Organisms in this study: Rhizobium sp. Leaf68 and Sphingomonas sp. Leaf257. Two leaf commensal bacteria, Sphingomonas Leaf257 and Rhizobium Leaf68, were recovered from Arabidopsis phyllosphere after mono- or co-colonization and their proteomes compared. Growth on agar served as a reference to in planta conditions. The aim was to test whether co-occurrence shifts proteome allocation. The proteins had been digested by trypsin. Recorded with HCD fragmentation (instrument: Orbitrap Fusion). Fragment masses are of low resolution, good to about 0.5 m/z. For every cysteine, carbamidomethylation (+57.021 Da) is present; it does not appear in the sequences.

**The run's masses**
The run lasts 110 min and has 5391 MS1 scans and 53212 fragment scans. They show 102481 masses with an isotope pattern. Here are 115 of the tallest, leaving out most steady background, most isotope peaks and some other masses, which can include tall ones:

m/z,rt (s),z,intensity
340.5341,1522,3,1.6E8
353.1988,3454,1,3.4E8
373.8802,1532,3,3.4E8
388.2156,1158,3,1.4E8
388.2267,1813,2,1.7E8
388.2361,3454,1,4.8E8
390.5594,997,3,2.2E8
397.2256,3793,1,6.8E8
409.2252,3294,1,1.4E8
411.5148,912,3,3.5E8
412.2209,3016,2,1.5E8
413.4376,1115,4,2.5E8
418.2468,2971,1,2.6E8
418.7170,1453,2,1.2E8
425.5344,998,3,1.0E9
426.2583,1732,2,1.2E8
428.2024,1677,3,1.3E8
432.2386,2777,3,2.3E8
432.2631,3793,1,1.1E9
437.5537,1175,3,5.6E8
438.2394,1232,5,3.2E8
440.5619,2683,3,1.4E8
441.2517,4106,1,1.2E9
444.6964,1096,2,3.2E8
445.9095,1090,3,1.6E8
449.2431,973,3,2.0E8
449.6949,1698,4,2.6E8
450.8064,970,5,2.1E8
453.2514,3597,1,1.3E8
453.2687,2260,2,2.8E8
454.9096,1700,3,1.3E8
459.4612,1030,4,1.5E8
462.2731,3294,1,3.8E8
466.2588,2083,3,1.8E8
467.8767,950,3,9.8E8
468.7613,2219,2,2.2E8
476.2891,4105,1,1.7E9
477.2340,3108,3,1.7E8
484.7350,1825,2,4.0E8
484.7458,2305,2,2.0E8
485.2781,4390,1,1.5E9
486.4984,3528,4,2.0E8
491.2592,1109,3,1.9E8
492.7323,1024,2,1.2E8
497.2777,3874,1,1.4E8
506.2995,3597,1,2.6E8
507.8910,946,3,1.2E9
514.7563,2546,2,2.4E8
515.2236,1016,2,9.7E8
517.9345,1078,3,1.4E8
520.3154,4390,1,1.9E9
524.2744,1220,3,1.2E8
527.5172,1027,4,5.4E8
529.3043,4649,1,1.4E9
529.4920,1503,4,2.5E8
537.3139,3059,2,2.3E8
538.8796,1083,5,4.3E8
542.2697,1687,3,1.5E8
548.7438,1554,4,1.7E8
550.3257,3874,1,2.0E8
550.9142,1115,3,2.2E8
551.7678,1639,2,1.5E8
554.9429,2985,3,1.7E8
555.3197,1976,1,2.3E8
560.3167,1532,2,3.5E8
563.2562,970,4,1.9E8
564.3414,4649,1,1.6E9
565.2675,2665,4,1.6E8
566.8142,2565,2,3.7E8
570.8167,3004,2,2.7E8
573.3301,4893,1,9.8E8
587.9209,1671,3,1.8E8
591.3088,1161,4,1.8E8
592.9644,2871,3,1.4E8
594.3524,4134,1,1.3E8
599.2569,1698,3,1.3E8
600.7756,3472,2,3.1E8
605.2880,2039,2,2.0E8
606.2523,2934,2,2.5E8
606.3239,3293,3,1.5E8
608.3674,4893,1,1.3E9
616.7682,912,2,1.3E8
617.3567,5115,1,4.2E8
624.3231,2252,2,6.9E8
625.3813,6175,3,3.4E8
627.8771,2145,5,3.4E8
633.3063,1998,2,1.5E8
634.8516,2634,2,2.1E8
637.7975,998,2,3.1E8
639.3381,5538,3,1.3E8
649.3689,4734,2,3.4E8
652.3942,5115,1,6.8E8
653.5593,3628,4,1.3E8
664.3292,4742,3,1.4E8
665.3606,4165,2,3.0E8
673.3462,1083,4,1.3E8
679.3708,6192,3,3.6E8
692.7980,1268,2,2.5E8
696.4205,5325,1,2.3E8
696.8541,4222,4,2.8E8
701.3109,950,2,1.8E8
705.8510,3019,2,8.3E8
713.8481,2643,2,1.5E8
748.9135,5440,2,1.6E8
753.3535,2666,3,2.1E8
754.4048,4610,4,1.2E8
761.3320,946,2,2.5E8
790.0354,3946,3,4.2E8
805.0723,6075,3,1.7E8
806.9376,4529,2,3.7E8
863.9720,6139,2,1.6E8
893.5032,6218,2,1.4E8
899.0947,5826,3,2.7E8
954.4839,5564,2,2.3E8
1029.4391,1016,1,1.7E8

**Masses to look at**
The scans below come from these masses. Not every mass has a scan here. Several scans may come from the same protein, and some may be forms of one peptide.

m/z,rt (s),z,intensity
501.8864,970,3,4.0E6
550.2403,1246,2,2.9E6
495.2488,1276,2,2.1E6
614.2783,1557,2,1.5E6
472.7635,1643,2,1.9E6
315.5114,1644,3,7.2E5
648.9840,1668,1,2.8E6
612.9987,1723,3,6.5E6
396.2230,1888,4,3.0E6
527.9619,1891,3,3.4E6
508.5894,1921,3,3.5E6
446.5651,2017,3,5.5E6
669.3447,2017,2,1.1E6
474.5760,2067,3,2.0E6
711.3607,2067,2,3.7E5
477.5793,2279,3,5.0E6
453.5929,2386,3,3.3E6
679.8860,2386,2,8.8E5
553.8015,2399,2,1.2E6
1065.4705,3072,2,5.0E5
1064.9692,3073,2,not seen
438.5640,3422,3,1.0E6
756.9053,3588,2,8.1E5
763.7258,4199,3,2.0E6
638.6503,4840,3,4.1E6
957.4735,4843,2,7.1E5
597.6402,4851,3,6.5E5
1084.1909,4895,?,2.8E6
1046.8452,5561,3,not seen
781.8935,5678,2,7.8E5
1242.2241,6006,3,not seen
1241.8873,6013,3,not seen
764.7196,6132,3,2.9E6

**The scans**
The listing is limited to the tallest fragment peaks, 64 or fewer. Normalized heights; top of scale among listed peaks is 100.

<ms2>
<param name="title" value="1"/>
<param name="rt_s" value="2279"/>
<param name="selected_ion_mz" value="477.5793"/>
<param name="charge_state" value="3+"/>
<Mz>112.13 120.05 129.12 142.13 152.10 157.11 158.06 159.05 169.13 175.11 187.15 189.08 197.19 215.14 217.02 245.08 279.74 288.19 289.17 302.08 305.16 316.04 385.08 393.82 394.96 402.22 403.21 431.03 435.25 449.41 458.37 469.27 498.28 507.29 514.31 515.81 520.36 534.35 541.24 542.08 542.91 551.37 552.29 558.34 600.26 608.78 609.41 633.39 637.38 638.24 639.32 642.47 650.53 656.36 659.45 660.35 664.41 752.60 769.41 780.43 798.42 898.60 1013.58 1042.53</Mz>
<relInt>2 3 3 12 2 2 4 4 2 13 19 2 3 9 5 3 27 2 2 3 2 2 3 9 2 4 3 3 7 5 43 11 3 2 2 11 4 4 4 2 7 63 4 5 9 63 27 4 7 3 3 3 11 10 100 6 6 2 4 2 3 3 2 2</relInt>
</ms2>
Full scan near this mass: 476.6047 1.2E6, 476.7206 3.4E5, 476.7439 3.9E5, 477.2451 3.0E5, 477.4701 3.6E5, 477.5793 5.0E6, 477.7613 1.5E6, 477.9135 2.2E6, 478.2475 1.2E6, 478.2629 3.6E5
Rank 1: ITDADEIDRLNR
Certainty: 99%
Other possibilities: -
Marked peaks: 175.11: y1, 402.22: y3, 558.34: y4, 279.74: y4 2+, 393.82: y6 2+, 458.37: y7 2+, 551.37: y9 2+, 608.78: y10 2+, 659.45: y11 2+, 215.14: b2, 157.11: y1-H2O, 158.06: y1-NH3, 656.36: y5-NH3, 650.53: y11-H2O 2+, 197.19: b2-H2O, 498.28: b5-H2O, 187.15: a2, 302.08: a3, 600.26: y10-NH3 2+ or y10-H2O 2+

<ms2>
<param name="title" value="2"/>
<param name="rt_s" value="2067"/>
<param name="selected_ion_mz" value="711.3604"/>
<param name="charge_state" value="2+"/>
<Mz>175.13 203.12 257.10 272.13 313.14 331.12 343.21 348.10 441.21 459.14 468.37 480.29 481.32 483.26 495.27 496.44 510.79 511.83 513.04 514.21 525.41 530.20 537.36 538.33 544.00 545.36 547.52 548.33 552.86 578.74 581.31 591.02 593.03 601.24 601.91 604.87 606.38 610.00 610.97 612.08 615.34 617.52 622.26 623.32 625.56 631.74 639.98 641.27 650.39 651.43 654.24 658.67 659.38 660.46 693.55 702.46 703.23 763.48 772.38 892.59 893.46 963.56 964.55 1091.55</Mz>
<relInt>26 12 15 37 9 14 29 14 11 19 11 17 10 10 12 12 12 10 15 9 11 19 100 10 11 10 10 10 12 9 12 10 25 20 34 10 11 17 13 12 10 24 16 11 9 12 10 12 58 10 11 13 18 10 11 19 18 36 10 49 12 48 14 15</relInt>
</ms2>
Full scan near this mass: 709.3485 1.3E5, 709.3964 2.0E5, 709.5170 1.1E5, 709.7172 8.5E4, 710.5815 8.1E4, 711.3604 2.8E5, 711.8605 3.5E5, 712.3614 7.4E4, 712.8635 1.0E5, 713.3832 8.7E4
Rank 1: SDQQAEILGHAPR
Certainty: 99%
Other possibilities: -
Marked peaks: 272.13: y2, 343.21: y3, 480.29: y4, 537.36: y5, 650.39: y6, 763.48: y7, 892.59: y8, 963.56: y9, 1091.55: y10, 203.12: b2, 331.12: b3, 459.14: b4, 530.20: b5, 772.38: b7, 313.14: b3-H2O, 441.21: b4-H2O, 641.27: b6-H2O, 175.13: y1 or a2, 702.46: precursor-H2O 2+, 538.33: y5 M+1, 651.43: y6 M+1, 893.46: y8 M+1, 964.55: y9 M+1

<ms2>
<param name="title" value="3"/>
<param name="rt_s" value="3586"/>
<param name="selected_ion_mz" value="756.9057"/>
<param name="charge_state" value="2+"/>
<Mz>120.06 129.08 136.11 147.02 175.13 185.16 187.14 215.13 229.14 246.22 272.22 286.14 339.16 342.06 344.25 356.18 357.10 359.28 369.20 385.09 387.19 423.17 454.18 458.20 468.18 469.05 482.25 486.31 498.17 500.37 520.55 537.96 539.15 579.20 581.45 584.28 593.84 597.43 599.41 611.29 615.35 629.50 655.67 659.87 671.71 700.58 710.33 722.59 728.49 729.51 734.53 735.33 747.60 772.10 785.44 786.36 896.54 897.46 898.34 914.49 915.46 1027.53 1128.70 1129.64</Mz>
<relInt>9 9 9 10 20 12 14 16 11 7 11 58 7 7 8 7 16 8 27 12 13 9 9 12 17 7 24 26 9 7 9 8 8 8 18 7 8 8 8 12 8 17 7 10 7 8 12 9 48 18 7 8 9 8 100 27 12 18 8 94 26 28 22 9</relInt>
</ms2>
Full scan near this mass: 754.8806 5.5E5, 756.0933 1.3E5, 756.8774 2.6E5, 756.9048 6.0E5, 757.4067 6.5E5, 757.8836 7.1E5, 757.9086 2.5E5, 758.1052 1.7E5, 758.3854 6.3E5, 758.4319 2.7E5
Rank 1: GDLVTIEGPNGTIAR
Certainty: 99%
Other possibilities: -
Marked peaks: 175.13: y1, 246.22: y2, 359.28: y3, 785.44: y8, 914.49: y9, 1027.53: y10, 1128.70: y11, 286.14: b3, 385.09: b4, 486.31: b5, 599.41: b6, 229.14: y2-NH3, 500.37: y5-NH3, 897.46: y9-NH3, 468.18: b5-H2O, 458.20: a5 or y9 2+, 710.33: b7-H2O or y7-H2O, 728.49: y7 or b7, 786.36: y8 M+1, 898.34: y9-NH3 M+1, 915.46: y9 M+1, 1129.64: y11 M+1

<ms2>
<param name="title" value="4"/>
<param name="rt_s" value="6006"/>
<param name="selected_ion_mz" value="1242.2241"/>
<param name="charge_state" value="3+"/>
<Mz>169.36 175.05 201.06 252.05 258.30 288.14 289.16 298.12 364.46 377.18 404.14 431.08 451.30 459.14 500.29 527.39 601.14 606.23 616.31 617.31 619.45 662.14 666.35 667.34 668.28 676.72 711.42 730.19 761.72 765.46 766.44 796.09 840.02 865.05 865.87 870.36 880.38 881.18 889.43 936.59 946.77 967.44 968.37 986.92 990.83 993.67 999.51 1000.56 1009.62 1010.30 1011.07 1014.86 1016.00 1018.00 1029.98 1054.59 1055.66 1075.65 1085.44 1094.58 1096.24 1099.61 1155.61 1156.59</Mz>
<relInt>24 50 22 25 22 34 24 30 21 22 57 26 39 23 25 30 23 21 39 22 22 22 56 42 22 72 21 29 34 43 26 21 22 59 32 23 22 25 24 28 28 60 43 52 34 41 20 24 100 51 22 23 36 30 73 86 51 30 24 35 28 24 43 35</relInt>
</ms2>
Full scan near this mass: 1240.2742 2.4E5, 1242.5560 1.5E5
Rank 1: CQDLDEQHLFAWVDDEGEANPVTSSDVNTYIR with an M+1 precursor
Certainty: 98%
Other possibilities: -
Marked peaks: 175.05: y1, 288.14: y2, 451.30: y3, 666.35: y5, 765.46: y6, 880.38: y7, 967.44: y8, 1054.59: y9, 1155.61: y10, 404.14: b3, 889.43: b7, 1029.98: b17 2+, 1094.58: b18 2+, 500.29: b4-NH3, 1085.44: b18-H2O 2+, 766.44: y6 M+1, 968.37: y8 M+1, 1055.66: y9 M+1, 1156.59: y10 M+1

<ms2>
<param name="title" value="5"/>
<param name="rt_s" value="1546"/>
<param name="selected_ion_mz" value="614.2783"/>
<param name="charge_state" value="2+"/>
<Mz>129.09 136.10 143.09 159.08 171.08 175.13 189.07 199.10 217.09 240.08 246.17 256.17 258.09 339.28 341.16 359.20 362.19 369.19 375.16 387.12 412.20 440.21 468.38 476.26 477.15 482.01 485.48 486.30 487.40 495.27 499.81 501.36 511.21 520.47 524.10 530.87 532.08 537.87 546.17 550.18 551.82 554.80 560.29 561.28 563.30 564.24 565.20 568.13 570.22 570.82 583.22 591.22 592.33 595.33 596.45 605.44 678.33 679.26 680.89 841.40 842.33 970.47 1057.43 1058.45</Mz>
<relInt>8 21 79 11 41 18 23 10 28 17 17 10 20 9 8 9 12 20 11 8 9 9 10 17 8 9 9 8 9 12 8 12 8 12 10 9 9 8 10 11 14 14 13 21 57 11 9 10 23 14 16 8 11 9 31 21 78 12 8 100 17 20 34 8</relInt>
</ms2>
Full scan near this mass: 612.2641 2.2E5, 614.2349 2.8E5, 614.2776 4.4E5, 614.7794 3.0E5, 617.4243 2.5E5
Rank 1: GLSEYDSTEAR
Certainty: 99%
Other possibilities: -
Marked peaks: 175.13: y1, 246.17: y2, 375.16: y3, 476.26: y4, 563.30: y5, 678.33: y6, 841.40: y7, 970.47: y8, 1057.43: y9, 171.08: b2, 258.09: b3, 387.12: b4, 550.18: b5, 240.08: b3-H2O, 369.19: b4-H2O, 143.09: a2, 359.20: a4, 605.44: precursor-H2O 2+, 136.10: Y immonium, 564.24: y5 M+1, 679.26: y6 M+1, 842.33: y7 M+1, 1058.45: y9 M+1

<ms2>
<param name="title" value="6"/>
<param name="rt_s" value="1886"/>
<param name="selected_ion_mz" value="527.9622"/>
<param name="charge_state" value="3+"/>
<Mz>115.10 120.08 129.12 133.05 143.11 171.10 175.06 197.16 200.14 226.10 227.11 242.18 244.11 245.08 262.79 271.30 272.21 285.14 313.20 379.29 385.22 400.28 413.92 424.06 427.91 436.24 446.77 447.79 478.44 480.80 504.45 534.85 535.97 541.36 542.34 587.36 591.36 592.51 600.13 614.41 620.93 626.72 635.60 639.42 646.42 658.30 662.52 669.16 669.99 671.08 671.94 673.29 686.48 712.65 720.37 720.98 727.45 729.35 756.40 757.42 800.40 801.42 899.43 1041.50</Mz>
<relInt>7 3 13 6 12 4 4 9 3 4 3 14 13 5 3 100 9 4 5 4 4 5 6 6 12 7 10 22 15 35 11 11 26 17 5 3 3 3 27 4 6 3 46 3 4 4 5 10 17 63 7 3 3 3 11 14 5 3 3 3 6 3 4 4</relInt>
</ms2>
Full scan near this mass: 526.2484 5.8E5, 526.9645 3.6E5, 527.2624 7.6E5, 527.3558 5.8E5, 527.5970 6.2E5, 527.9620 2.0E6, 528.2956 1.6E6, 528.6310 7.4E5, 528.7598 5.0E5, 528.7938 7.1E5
Rank 1: AAVAAKDEVADIRPR
Certainty: 99%
Other possibilities: -
Marked peaks: 175.06: y1, 272.21: y2, 541.36: y4, 271.30: y4 2+, 727.45: y6, 413.92: y7 2+, 478.44: y8 2+, 535.97: y9 2+, 600.13: y10 2+, 635.60: y11 2+, 671.08: y12 2+, 447.79: y12 3+, 720.37: y13 2+, 480.80: y13 3+, 504.45: y14 3+, 143.11: b2, 242.18: b3, 313.20: b4, 756.40: b8, 1041.50: b11, 639.42: y5-NH3, 115.10: a2, 542.34: y4 M+1

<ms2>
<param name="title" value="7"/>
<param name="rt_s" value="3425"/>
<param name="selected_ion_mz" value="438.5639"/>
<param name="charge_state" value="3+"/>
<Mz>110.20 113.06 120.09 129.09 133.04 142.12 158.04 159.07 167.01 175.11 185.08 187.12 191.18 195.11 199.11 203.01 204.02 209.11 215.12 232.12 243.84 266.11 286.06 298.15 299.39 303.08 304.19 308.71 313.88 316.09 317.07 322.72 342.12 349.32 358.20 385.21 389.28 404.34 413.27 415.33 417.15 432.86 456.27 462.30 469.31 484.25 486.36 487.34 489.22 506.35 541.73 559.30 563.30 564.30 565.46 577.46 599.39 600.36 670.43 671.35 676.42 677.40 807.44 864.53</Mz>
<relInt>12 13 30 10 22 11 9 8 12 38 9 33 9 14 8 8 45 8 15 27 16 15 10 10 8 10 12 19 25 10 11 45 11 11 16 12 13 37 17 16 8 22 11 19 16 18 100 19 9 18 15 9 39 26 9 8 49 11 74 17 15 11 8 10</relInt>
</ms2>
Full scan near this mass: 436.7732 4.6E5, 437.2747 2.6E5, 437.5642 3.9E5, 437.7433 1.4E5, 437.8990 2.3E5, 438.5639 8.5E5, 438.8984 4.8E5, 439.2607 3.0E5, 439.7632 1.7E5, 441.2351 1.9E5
Rank 1: CAAFGHALPTLR
Certainty: 99%
Other possibilities: -
Marked peaks: 175.11: y1, 389.28: y3, 486.36: y4, 243.84: y4 2+, 599.39: y5, 670.43: y6, 807.44: y7, 404.34: y7 2+, 864.53: y8, 506.35: y9 2+, 541.73: y10 2+, 577.46: y11 2+, 232.12: b2, 303.08: b3, 322.72: b6 2+, 358.20: b7 2+, 469.31: y4-NH3, 489.22: b5-H2O, 349.32: b7-H2O 2+, 133.04: a1, 204.02: a2, 110.20: H immonium, 120.09: F immonium, 487.34: y4 M+1, 600.36: y5 M+1, 671.35: y6 M+1

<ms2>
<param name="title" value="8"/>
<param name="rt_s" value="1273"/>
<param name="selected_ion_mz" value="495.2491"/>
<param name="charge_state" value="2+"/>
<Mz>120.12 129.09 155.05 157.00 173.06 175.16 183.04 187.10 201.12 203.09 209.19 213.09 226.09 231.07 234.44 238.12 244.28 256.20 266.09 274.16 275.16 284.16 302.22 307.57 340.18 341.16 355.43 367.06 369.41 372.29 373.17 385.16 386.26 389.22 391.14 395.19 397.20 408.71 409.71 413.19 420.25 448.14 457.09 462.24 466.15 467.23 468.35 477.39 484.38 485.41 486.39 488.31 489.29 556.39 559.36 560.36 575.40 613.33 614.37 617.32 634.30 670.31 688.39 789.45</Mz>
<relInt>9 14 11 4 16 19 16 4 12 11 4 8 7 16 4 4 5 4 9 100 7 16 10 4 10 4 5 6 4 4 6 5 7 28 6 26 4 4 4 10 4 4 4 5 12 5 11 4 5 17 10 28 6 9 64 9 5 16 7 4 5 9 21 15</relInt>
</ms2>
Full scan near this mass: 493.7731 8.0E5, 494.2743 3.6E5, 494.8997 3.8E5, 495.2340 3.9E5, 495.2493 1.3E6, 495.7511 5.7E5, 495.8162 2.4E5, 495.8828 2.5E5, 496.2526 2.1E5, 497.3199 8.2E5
Rank 1: EATEAVDVR
Certainty: 99%
Other possibilities: -
Marked peaks: 175.16: y1, 389.22: y3, 488.31: y4, 559.36: y5, 688.39: y6, 789.45: y7, 395.19: y7 2+, 201.12: b2, 302.22: b3, 256.20: y2-H2O, 372.29: y3-NH3, 183.04: b2-H2O, 284.16: b3-H2O, 413.19: b4-H2O, 173.06: a2, 274.16: a3 or y2, 489.29: y4 M+1, 560.36: y5 M+1

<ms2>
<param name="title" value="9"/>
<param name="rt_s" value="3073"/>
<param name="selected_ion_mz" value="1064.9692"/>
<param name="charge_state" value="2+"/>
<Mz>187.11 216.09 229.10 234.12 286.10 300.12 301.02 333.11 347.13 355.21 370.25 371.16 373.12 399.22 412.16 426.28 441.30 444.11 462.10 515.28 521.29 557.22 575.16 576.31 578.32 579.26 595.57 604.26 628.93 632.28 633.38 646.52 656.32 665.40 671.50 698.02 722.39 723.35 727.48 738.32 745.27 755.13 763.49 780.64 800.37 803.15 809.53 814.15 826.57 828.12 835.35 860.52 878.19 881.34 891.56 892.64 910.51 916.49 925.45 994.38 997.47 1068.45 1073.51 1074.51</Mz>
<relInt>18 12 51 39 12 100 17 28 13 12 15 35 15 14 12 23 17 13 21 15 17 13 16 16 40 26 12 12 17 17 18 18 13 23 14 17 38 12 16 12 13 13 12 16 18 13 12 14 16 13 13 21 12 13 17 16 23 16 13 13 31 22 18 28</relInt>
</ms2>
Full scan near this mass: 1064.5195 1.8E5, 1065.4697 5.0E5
Rank 1: IDAVSGMADGGSASGMGSGGMVSK
Certainty: 99%
Other possibilities: -
Marked peaks: 234.12: y2, 333.11: y3, 521.29: y5, 578.32: y6, 665.40: y7, 722.39: y8, 910.51: y10, 997.47: y11, 1068.45: y12, 229.10: b2, 300.12: b3, 399.22: b4, 745.27: b8, 860.52: b9, 835.35: y9-H2O, 656.32: b7-H2O, 371.16: a4, 515.28: a6, 723.35: y8 M+1

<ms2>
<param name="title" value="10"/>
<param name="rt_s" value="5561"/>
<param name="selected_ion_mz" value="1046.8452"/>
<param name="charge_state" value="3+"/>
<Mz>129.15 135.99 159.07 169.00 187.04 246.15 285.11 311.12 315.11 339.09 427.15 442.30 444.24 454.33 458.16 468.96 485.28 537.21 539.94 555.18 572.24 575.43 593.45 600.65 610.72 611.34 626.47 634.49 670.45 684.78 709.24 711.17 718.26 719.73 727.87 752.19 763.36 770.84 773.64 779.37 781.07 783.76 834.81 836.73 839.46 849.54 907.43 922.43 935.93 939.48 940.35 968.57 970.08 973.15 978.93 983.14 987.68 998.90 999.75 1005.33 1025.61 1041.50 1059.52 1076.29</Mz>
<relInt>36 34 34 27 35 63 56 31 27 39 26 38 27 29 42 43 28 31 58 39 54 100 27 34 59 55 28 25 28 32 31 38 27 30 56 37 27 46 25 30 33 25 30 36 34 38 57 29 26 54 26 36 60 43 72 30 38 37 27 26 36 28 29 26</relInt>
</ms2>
Rank 1: VGQAAGANGVLLLSDVDGLYDSN(deam)PHTNPDAR with an M+1 precursor
Certainty: 55%
Other possibilities: VGQAAGAN(deam)GVLLLSDVDGLYDSNPHTNPDAR with an M+1 precursor (30%); something else (15%)
Marked peaks (best match): 246.15: y2, 458.16: y4, 572.24: y5, 907.43: y8, 454.33: y8 2+, 779.37: y14 2+, 836.73: y15 2+, 987.68: y18 2+, 285.11: b3, 427.15: b5, 626.47: b14 2+, 1005.33: y9-NH3, 537.21: b7-H2O, 129.15: a2, 555.18: b7 or y10 2+, 135.99: Y immonium

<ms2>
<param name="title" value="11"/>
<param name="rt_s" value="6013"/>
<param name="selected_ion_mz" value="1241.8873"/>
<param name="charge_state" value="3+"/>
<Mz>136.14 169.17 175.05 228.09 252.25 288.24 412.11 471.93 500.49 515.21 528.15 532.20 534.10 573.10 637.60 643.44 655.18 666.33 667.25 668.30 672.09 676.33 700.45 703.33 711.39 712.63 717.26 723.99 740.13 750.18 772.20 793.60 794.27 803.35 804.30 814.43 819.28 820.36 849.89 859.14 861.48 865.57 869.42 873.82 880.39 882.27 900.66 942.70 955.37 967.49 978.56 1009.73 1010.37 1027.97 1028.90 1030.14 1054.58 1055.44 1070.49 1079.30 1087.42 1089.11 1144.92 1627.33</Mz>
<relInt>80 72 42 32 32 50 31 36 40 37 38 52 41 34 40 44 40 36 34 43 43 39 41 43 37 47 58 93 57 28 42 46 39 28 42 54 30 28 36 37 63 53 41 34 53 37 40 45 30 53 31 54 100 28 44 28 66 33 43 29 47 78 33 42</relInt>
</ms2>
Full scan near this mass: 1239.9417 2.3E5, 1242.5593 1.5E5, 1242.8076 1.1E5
Rank 1: CQDLDEQHLFAWVDDEGEANPVTSSDVNTYIR
Certainty: 70%
Other possibilities: something else (30%)
Marked peaks: 175.05: y1, 288.24: y2, 666.33: y5, 880.39: y7, 967.49: y8, 1054.58: y9, 136.14: Y immonium, 1055.44: y9 M+1

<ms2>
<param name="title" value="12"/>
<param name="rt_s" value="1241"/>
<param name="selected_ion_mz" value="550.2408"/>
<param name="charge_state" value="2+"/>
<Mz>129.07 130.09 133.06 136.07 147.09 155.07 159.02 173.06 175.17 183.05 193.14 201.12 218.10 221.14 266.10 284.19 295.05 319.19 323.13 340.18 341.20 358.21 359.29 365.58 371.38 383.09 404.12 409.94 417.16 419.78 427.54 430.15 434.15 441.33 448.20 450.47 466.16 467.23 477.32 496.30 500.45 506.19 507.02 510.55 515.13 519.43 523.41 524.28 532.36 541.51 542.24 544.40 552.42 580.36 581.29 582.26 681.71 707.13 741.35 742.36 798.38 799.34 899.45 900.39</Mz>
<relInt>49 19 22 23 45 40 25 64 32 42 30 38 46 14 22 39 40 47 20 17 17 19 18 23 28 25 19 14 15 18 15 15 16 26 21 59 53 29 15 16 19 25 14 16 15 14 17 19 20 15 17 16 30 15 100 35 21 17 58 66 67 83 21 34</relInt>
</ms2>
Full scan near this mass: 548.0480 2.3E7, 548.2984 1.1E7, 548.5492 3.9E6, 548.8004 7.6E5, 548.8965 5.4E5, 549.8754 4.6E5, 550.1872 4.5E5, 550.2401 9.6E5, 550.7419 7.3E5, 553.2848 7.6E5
Rank 1: EATGCDFTAK
Certainty: 99%
Other possibilities: -
Marked peaks: 147.09: y1, 218.10: y2, 319.19: y3, 466.16: y4, 581.29: y5, 741.35: y6, 371.38: y6 2+, 798.38: y7, 899.45: y8, 450.47: y8 2+, 201.12: b2, 129.07: y1-H2O, 448.20: y4-H2O, 183.05: b2-H2O, 284.19: b3-H2O, 341.20: b4-H2O, 173.06: a2, 541.51: precursor-H2O 2+, 582.26: y5 M+1

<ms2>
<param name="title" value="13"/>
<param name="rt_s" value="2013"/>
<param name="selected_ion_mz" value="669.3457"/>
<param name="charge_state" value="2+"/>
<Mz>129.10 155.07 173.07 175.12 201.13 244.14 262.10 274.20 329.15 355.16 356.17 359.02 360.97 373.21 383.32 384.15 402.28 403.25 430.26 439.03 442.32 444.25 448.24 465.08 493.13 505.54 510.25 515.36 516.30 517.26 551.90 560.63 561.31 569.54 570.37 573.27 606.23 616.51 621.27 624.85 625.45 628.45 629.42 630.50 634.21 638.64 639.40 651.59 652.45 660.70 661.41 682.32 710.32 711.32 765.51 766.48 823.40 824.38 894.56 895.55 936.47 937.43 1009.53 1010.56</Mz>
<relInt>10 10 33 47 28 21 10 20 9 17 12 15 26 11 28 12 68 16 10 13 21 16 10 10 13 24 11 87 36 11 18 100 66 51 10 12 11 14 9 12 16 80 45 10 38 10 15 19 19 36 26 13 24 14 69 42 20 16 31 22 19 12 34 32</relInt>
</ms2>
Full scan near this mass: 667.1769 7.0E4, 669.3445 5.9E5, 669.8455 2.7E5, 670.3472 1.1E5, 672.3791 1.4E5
Rank 1: AEQDEHLIQVR
Certainty: 99%
Other possibilities: -
Marked peaks: 175.12: y1, 274.20: y2, 402.28: y3, 515.36: y4, 628.45: y5, 765.51: y6, 383.32: y6 2+, 894.56: y7, 1009.53: y8, 505.54: y8 2+, 569.54: y9 2+, 634.21: y10 2+, 201.13: b2, 329.15: b3, 444.25: b4, 573.27: b5, 710.32: b6, 823.40: b7, 936.47: b8, 173.07: a2, 682.32: a6, 660.70: precursor-H2O 2+, 403.25: y3 M+1, 516.30: y4 M+1, 711.32: b6 M+1, 766.48: y6 M+1, 895.55: y7 M+1, 937.43: b8 M+1

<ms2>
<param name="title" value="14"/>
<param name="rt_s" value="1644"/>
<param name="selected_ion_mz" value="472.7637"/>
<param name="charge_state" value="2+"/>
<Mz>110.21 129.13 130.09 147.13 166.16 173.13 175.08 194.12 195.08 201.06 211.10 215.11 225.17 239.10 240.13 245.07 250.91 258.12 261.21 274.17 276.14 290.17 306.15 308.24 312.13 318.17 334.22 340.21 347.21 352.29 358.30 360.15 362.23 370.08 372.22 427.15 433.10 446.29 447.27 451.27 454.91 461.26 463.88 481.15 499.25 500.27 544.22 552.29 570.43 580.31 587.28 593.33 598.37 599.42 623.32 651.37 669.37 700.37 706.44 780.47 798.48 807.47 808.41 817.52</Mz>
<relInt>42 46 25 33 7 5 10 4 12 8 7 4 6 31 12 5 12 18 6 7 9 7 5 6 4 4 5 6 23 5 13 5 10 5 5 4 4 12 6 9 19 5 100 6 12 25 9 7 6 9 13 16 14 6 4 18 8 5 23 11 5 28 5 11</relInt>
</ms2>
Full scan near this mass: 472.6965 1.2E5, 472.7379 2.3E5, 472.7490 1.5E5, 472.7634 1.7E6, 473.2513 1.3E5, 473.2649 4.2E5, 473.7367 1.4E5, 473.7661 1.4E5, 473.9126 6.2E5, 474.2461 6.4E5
Rank 1: HTIFVAEK
Certainty: 99%
Other possibilities: -
Marked peaks: 147.13: y1, 276.14: y2, 347.21: y3, 446.29: y4, 593.33: y5, 706.44: y6, 807.47: y7, 239.10: b2, 352.29: b3, 499.25: b4, 598.37: b5, 669.37: b6, 798.48: b7, 129.13: y1-H2O, 258.12: y2-H2O, 334.22: b3-H2O, 580.31: b5-H2O, 651.37: b6-H2O, 780.47: b7-H2O, 211.10: a2, 463.88: precursor-H2O 2+, 599.42: b5 M+1, 808.41: y7 M+1

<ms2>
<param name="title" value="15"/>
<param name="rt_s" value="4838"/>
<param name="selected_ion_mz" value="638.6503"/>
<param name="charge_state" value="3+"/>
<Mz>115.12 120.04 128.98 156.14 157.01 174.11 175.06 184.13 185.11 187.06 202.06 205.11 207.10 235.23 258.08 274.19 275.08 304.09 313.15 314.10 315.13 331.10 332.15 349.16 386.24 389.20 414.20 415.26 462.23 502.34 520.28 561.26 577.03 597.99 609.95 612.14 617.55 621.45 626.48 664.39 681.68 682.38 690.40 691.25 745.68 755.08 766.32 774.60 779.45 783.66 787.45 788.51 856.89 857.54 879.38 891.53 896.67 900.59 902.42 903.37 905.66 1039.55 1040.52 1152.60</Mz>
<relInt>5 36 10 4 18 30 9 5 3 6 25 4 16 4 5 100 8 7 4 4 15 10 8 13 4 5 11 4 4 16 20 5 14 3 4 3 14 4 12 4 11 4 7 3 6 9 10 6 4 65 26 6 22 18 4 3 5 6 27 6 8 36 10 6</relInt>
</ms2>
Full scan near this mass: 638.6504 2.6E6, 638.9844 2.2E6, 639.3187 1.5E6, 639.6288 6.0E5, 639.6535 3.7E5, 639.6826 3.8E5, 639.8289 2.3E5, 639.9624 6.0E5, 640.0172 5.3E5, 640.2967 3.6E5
Rank 1: NSFGEQVIHDGLDLDVR
Certainty: 99%
Other possibilities: -
Marked peaks: 274.19: y2, 502.34: y4, 787.45: y7, 902.42: y8, 1039.55: y9, 520.28: y9 2+, 1152.60: y10, 577.03: y10 2+, 626.48: y11 2+, 690.40: y12 2+, 755.08: y13 2+, 783.66: y14 2+, 856.89: y15 2+, 900.59: y16 2+, 202.06: b2, 349.16: b3, 891.53: y16-H2O 2+, 184.13: b2-H2O, 331.10: b3-H2O, 174.11: a2, 120.04: F immonium, 788.51: y7 M+1, 903.37: y8 M+1, 1040.52: y9 M+1

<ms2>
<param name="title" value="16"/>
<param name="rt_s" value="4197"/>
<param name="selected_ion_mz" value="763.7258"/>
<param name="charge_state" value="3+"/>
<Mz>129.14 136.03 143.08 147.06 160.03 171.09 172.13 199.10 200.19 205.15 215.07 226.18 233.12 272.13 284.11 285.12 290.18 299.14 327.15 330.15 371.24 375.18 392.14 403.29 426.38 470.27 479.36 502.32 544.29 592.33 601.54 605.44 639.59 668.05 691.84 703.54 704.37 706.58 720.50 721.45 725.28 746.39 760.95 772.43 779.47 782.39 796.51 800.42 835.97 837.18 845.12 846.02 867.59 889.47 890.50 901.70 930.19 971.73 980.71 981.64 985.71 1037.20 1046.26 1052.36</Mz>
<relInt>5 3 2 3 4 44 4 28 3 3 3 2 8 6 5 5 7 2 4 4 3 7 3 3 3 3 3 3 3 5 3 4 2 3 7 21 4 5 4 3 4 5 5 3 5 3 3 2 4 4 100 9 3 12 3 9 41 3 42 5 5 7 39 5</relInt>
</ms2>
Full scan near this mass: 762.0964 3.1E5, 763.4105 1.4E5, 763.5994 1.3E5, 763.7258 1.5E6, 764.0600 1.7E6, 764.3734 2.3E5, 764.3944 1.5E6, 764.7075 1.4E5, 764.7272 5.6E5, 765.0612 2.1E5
Rank 1: VVMTGLPADAGPKYPAELSGGMK
Certainty: 99%
Other possibilities: -
Marked peaks: 147.06: y1, 392.14: y4, 479.36: y5, 592.33: y6, 889.47: y9, 1052.36: y10, 668.05: y13 2+, 703.54: y14 2+, 760.95: y15 2+, 796.51: y16 2+, 845.12: y17 2+, 901.70: y18 2+, 930.19: y19 2+, 980.71: y20 2+, 1046.26: y21 2+, 199.10: b2, 330.15: b3, 129.14: y1-H2O, 470.27: b5-H2O, 171.09: a2, 136.03: Y immonium, 890.50: y9 M+1

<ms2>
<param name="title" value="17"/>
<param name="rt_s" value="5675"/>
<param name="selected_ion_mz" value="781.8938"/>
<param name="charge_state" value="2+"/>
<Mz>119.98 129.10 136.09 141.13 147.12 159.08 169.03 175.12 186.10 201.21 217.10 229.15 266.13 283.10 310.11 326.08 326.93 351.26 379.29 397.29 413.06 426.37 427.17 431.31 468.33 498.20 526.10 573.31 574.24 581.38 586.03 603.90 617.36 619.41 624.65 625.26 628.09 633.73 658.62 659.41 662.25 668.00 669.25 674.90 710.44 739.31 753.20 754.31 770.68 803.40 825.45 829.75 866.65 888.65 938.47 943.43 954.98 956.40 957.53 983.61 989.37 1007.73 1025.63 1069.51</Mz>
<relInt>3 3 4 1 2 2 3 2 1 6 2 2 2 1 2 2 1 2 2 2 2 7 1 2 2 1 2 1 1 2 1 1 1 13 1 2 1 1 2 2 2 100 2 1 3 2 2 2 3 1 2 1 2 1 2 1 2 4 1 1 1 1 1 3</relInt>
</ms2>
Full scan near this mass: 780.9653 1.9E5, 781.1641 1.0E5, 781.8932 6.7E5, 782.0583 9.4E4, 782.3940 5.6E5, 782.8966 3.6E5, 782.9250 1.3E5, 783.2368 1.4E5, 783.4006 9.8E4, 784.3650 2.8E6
Rank 1: DLPPALMDEIASYK
Certainty: 99%
Other possibilities: -
Marked peaks: 147.12: y1, 397.29: y3, 468.33: y4, 710.44: y6, 956.40: y8, 1069.51: y9, 619.41: y11 2+, 668.00: y12 2+, 129.10: y1-H2O, 379.29: y3-H2O, 201.21: a2, 136.09: Y immonium, 957.53: y8 M+1

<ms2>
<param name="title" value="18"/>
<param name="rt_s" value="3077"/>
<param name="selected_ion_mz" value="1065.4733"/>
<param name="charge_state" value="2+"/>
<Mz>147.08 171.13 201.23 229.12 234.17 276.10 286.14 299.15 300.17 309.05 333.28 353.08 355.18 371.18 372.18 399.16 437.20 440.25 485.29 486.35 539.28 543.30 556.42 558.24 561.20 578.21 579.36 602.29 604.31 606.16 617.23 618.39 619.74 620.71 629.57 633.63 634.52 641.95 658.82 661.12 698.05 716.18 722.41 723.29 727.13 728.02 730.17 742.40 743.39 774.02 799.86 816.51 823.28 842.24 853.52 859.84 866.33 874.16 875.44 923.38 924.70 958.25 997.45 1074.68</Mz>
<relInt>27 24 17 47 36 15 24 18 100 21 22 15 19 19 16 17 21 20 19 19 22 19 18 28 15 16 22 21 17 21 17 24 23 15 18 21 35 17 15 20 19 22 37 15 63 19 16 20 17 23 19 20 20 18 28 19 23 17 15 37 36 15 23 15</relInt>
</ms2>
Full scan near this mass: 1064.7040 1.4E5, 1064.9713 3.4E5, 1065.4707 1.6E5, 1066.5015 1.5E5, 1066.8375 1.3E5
Rank 1: IDAVSGMADGGSASGMGSGGMVSK with an M+1 precursor
Certainty: 99%
Other possibilities: -
Marked peaks: 147.08: y1, 234.17: y2, 333.28: y3, 722.41: y8, 853.52: y9, 997.45: y11, 229.12: b2, 300.17: b3, 399.16: b4, 486.35: b5, 543.30: b6, 201.23: a2, 371.18: a4, 578.21: y6 or y13 2+, 723.29: y8 M+1

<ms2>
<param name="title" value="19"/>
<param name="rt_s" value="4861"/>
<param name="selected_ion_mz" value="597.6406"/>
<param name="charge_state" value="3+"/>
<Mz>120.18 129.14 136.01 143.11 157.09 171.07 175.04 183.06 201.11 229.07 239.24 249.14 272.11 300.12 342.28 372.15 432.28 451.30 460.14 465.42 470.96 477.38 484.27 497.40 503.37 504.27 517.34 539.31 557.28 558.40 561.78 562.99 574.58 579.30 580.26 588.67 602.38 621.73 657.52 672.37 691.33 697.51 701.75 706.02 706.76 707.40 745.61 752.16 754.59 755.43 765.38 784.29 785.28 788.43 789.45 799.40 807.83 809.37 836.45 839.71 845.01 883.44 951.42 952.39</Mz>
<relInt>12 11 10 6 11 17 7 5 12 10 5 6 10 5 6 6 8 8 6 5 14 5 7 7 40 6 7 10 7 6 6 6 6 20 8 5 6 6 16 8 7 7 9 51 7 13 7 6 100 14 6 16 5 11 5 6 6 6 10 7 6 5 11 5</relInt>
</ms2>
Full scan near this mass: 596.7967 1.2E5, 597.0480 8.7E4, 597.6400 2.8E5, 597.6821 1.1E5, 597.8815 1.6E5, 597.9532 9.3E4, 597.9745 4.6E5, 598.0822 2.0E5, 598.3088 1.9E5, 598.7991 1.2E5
Rank 1: IGLPPAYKDAWFCPR
Certainty: 99%
Other possibilities: -
Marked peaks: 175.04: y1, 272.11: y2, 432.28: y3, 579.30: y4, 765.38: y5, 836.45: y6, 951.42: y7, 657.52: y10 2+, 706.02: y11 2+, 470.96: y11 3+, 754.59: y12 2+, 503.37: y12 3+, 839.71: y14 2+, 171.07: b2, 157.09: y1-H2O, 143.11: a2, 120.18: F immonium, 136.01: Y immonium, 580.26: y4 M+1, 952.39: y7 M+1

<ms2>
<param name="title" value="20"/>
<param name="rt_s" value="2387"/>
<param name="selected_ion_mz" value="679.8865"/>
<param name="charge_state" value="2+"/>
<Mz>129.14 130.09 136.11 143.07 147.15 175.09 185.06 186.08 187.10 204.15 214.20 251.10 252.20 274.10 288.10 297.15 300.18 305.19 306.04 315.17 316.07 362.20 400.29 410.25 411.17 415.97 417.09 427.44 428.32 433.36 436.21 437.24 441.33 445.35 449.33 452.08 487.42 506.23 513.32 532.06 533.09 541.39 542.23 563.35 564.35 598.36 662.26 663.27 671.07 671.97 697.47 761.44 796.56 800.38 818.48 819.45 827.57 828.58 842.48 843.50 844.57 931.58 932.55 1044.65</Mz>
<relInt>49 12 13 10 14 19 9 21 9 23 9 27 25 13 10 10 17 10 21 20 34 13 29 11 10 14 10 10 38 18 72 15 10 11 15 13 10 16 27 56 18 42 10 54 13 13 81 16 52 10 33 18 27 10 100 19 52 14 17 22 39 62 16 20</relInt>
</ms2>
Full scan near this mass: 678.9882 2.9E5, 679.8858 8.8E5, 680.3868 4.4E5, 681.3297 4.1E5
Rank 1: KGEILGVVGGSGTGK
Certainty: 99%
Other possibilities: -
Marked peaks: 147.15: y1, 204.15: y2, 305.19: y3, 362.20: y4, 449.33: y5, 506.23: y6, 563.35: y7, 662.26: y8, 761.44: y9, 818.48: y10, 931.58: y11, 1044.65: y12, 186.08: b2, 315.17: b3, 428.32: b4, 541.39: b5, 598.36: b6, 697.47: b7, 796.56: b8, 129.14: y1-H2O, 297.15: b3-H2O, 410.25: b4-H2O, 400.29: a4, 513.32: a5, 671.07: precursor-H2O 2+, 542.23: b5 M+1, 564.35: y7 M+1, 663.27: y8 M+1, 819.45: y10 M+1, 932.55: y11 M+1

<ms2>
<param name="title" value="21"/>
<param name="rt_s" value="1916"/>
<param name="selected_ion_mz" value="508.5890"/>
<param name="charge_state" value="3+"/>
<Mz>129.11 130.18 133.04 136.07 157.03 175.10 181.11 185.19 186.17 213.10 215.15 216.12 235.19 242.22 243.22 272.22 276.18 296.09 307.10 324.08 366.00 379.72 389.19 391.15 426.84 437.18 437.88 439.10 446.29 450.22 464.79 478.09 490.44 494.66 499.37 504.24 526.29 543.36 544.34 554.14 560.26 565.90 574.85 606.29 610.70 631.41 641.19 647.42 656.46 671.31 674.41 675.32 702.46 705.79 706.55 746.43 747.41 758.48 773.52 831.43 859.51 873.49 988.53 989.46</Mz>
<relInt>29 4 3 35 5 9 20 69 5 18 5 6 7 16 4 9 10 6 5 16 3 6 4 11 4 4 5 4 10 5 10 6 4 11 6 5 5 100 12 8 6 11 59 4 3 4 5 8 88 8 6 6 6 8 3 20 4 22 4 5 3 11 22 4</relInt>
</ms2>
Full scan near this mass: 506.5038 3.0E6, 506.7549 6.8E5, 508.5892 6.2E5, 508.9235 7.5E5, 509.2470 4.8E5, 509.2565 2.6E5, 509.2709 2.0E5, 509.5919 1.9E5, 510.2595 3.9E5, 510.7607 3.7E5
Rank 1: LVYCDDSKPGITR
Certainty: 99%
Other possibilities: -
Marked peaks: 175.10: y1, 276.18: y2, 389.19: y3, 446.29: y4, 543.36: y5, 272.22: y5 2+, 758.48: y7, 379.72: y7 2+, 873.49: y8, 988.53: y9, 494.66: y9 2+, 574.85: y10 2+, 656.46: y11 2+, 705.79: y12 2+, 213.10: b2, 675.32: b12 2+, 526.29: y5-NH3, 565.90: y10-H2O 2+, 185.19: a2, 136.07: Y immonium, 544.34: y5 M+1, 989.46: y9 M+1

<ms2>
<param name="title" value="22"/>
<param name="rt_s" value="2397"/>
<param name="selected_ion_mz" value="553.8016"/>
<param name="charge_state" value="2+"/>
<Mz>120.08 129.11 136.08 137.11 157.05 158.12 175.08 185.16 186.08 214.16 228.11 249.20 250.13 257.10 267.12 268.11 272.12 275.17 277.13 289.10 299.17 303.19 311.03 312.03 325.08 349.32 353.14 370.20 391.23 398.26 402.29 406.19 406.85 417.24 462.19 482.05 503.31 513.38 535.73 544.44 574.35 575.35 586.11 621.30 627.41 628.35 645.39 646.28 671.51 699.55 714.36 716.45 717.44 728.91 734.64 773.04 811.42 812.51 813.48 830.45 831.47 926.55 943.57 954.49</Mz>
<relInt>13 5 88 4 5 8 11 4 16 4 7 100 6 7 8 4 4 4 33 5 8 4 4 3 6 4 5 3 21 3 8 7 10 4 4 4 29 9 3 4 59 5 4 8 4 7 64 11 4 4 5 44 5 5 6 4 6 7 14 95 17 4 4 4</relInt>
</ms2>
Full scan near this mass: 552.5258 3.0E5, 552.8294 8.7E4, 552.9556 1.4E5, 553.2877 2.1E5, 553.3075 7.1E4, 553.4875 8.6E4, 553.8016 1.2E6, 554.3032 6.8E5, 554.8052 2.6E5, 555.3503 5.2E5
Rank 1: YLNAAATLNR
Certainty: 99%
Other possibilities: -
Marked peaks: 175.08: y1, 289.10: y2, 402.29: y3, 503.31: y4, 574.35: y5, 645.39: y6, 716.45: y7, 830.45: y8, 943.57: y9, 277.13: b2, 391.23: b3, 462.19: b4, 158.12: y1-NH3, 272.12: y2-NH3, 627.41: y6-H2O, 628.35: y6-NH3, 812.51: y8-H2O, 813.48: y8-NH3, 406.85: y8-H2O 2+, 926.55: y9-NH3, 249.20: a2, 575.35: y5 M+1, 646.28: y6 M+1, 717.44: y7 M+1, 831.47: y8 M+1

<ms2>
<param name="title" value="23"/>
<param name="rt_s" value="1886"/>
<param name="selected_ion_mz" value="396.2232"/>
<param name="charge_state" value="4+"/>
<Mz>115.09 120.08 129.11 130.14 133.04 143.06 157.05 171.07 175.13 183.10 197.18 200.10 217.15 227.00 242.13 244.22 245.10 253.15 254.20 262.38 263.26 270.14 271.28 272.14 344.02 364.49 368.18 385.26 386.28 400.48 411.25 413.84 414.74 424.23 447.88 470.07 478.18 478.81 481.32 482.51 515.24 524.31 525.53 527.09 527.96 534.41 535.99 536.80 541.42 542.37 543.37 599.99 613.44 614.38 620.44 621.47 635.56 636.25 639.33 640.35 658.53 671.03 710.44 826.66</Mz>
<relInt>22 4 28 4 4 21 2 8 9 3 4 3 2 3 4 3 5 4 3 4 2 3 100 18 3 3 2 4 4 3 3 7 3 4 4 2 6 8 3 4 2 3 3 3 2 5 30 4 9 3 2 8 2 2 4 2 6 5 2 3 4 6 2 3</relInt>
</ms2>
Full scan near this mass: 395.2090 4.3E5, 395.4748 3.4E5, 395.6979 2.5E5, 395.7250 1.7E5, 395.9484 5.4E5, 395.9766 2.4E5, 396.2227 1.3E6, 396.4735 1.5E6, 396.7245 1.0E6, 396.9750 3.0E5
Same neutral mass as scan 6, at another charge and at about the same time. Shared peaks include that scan's b2, b3, y1, y2, y4, y4 2+, y7 2+ and y9 2+.
Rank 1: AAVAAKDEVADIRPR
Certainty: 99%
Other possibilities: -
Marked peaks: 175.13: y1, 272.14: y2, 541.42: y4, 271.28: y4 2+, 413.84: y7 2+, 535.99: y9 2+, 143.06: b2, 242.13: b3, 411.25: y3-NH3, 524.31: y4-NH3, 639.33: y5-NH3, 115.09: a2, 542.37: y4 M+1

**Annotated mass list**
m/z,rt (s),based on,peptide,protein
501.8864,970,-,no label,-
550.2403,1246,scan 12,EATGCDFTAK,DNA topoisomerase (A0ABU5LTW6)
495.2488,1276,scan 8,EATEAVDVR,ABC transporter ATP-binding protein (A0ABU5LMH8)
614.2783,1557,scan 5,GLSEYDSTEAR,proB
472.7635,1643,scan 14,HTIFVAEK,proB
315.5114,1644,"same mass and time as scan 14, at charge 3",HTIFVAEK,proB
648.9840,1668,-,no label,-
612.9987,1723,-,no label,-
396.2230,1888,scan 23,AAVAAKDEVADIRPR,ABC transporter ATP-binding protein (A0ABU5LMH8)
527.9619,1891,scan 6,AAVAAKDEVADIRPR,ABC transporter ATP-binding protein (A0ABU5LMH8)
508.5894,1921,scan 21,LVYCDDSKPGITR,DNA topoisomerase (A0ABU5LTW6)
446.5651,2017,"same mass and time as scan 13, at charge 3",AEQDEHLIQVR,ABC transporter ATP-binding protein (A0ABU5LMH8)
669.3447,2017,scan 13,AEQDEHLIQVR,ABC transporter ATP-binding protein (A0ABU5LMH8)
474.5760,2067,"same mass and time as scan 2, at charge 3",SDQQAEILGHAPR,proB
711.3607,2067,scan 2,SDQQAEILGHAPR,proB
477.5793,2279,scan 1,ITDADEIDRLNR,DNA topoisomerase (A0ABU5LTW6)
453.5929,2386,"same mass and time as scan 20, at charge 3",KGEILGVVGGSGTGK,ABC transporter ATP-binding protein (A0ABU5LMH8)
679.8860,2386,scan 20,KGEILGVVGGSGTGK,ABC transporter ATP-binding protein (A0ABU5LMH8)
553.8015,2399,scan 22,YLNAAATLNR,proB
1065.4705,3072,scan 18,IDAVSGMADGGSASGMGSGGMVSK with an M+1 precursor,proB
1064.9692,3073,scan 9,IDAVSGMADGGSASGMGSGGMVSK,proB
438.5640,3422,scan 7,CAAFGHALPTLR,DNA topoisomerase (A0ABU5LTW6)
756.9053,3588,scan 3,GDLVTIEGPNGTIAR,proB
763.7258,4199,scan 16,VVMTGLPADAGPKYPAELSGGMK,ABC transporter ATP-binding protein (A0ABU5LMH8)
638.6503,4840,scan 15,NSFGEQVIHDGLDLDVR,ABC transporter ATP-binding protein (A0ABU5LMH8)
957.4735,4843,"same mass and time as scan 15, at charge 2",NSFGEQVIHDGLDLDVR,ABC transporter ATP-binding protein (A0ABU5LMH8)
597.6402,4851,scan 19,IGLPPAYKDAWFCPR,a variant or close relative of DNA topoisomerase (A0ABU5LTW6)
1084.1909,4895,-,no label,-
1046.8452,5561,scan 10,VGQAAGANGVLLLSDVDGLYDSN(deam)PHTNPDAR with an M+1 precursor (uncertain),proB
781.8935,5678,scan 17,DLPPALMDEIASYK,ABC transporter ATP-binding protein (A0ABU5LMH8)
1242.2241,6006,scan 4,CQDLDEQHLFAWVDDEGEANPVTSSDVNTYIR with an M+1 precursor,DNA topoisomerase (A0ABU5LTW6)
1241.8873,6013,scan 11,CQDLDEQHLFAWVDDEGEANPVTSSDVNTYIR (uncertain),"DNA topoisomerase (A0ABU5LTW6), if the peptide is right"
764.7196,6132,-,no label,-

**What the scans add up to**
- Scans 1, 4, 7, 12, 19 and 21: 6 peptides of DNA topoisomerase (N4G62_15140, A0ABU5LTW6, Sphingomonas sanguinis) or of its close relatives. Scan 11 may belong here too.
- Scans 2, 3, 5, 9, 10, 14, 18 and 22: 7 peptides of Glutamate 5-kinase (proB, A0ABU5LPW6, Sphingomonas sanguinis). These scans cover residues 119-128, 161-191, 199-222, 253-260, 310-335 and 342-354 of its 366 residues.
- Scans 6, 8, 13, 15, 16, 17, 20 and 23: 7 peptides of ABC transporter ATP-binding protein (N4G62_02725, A0ABU5LMH8, Sphingomonas sanguinis). These scans cover residues 2-12, 16-47, 76-84, 116-152 and 253-267 of its 305 residues.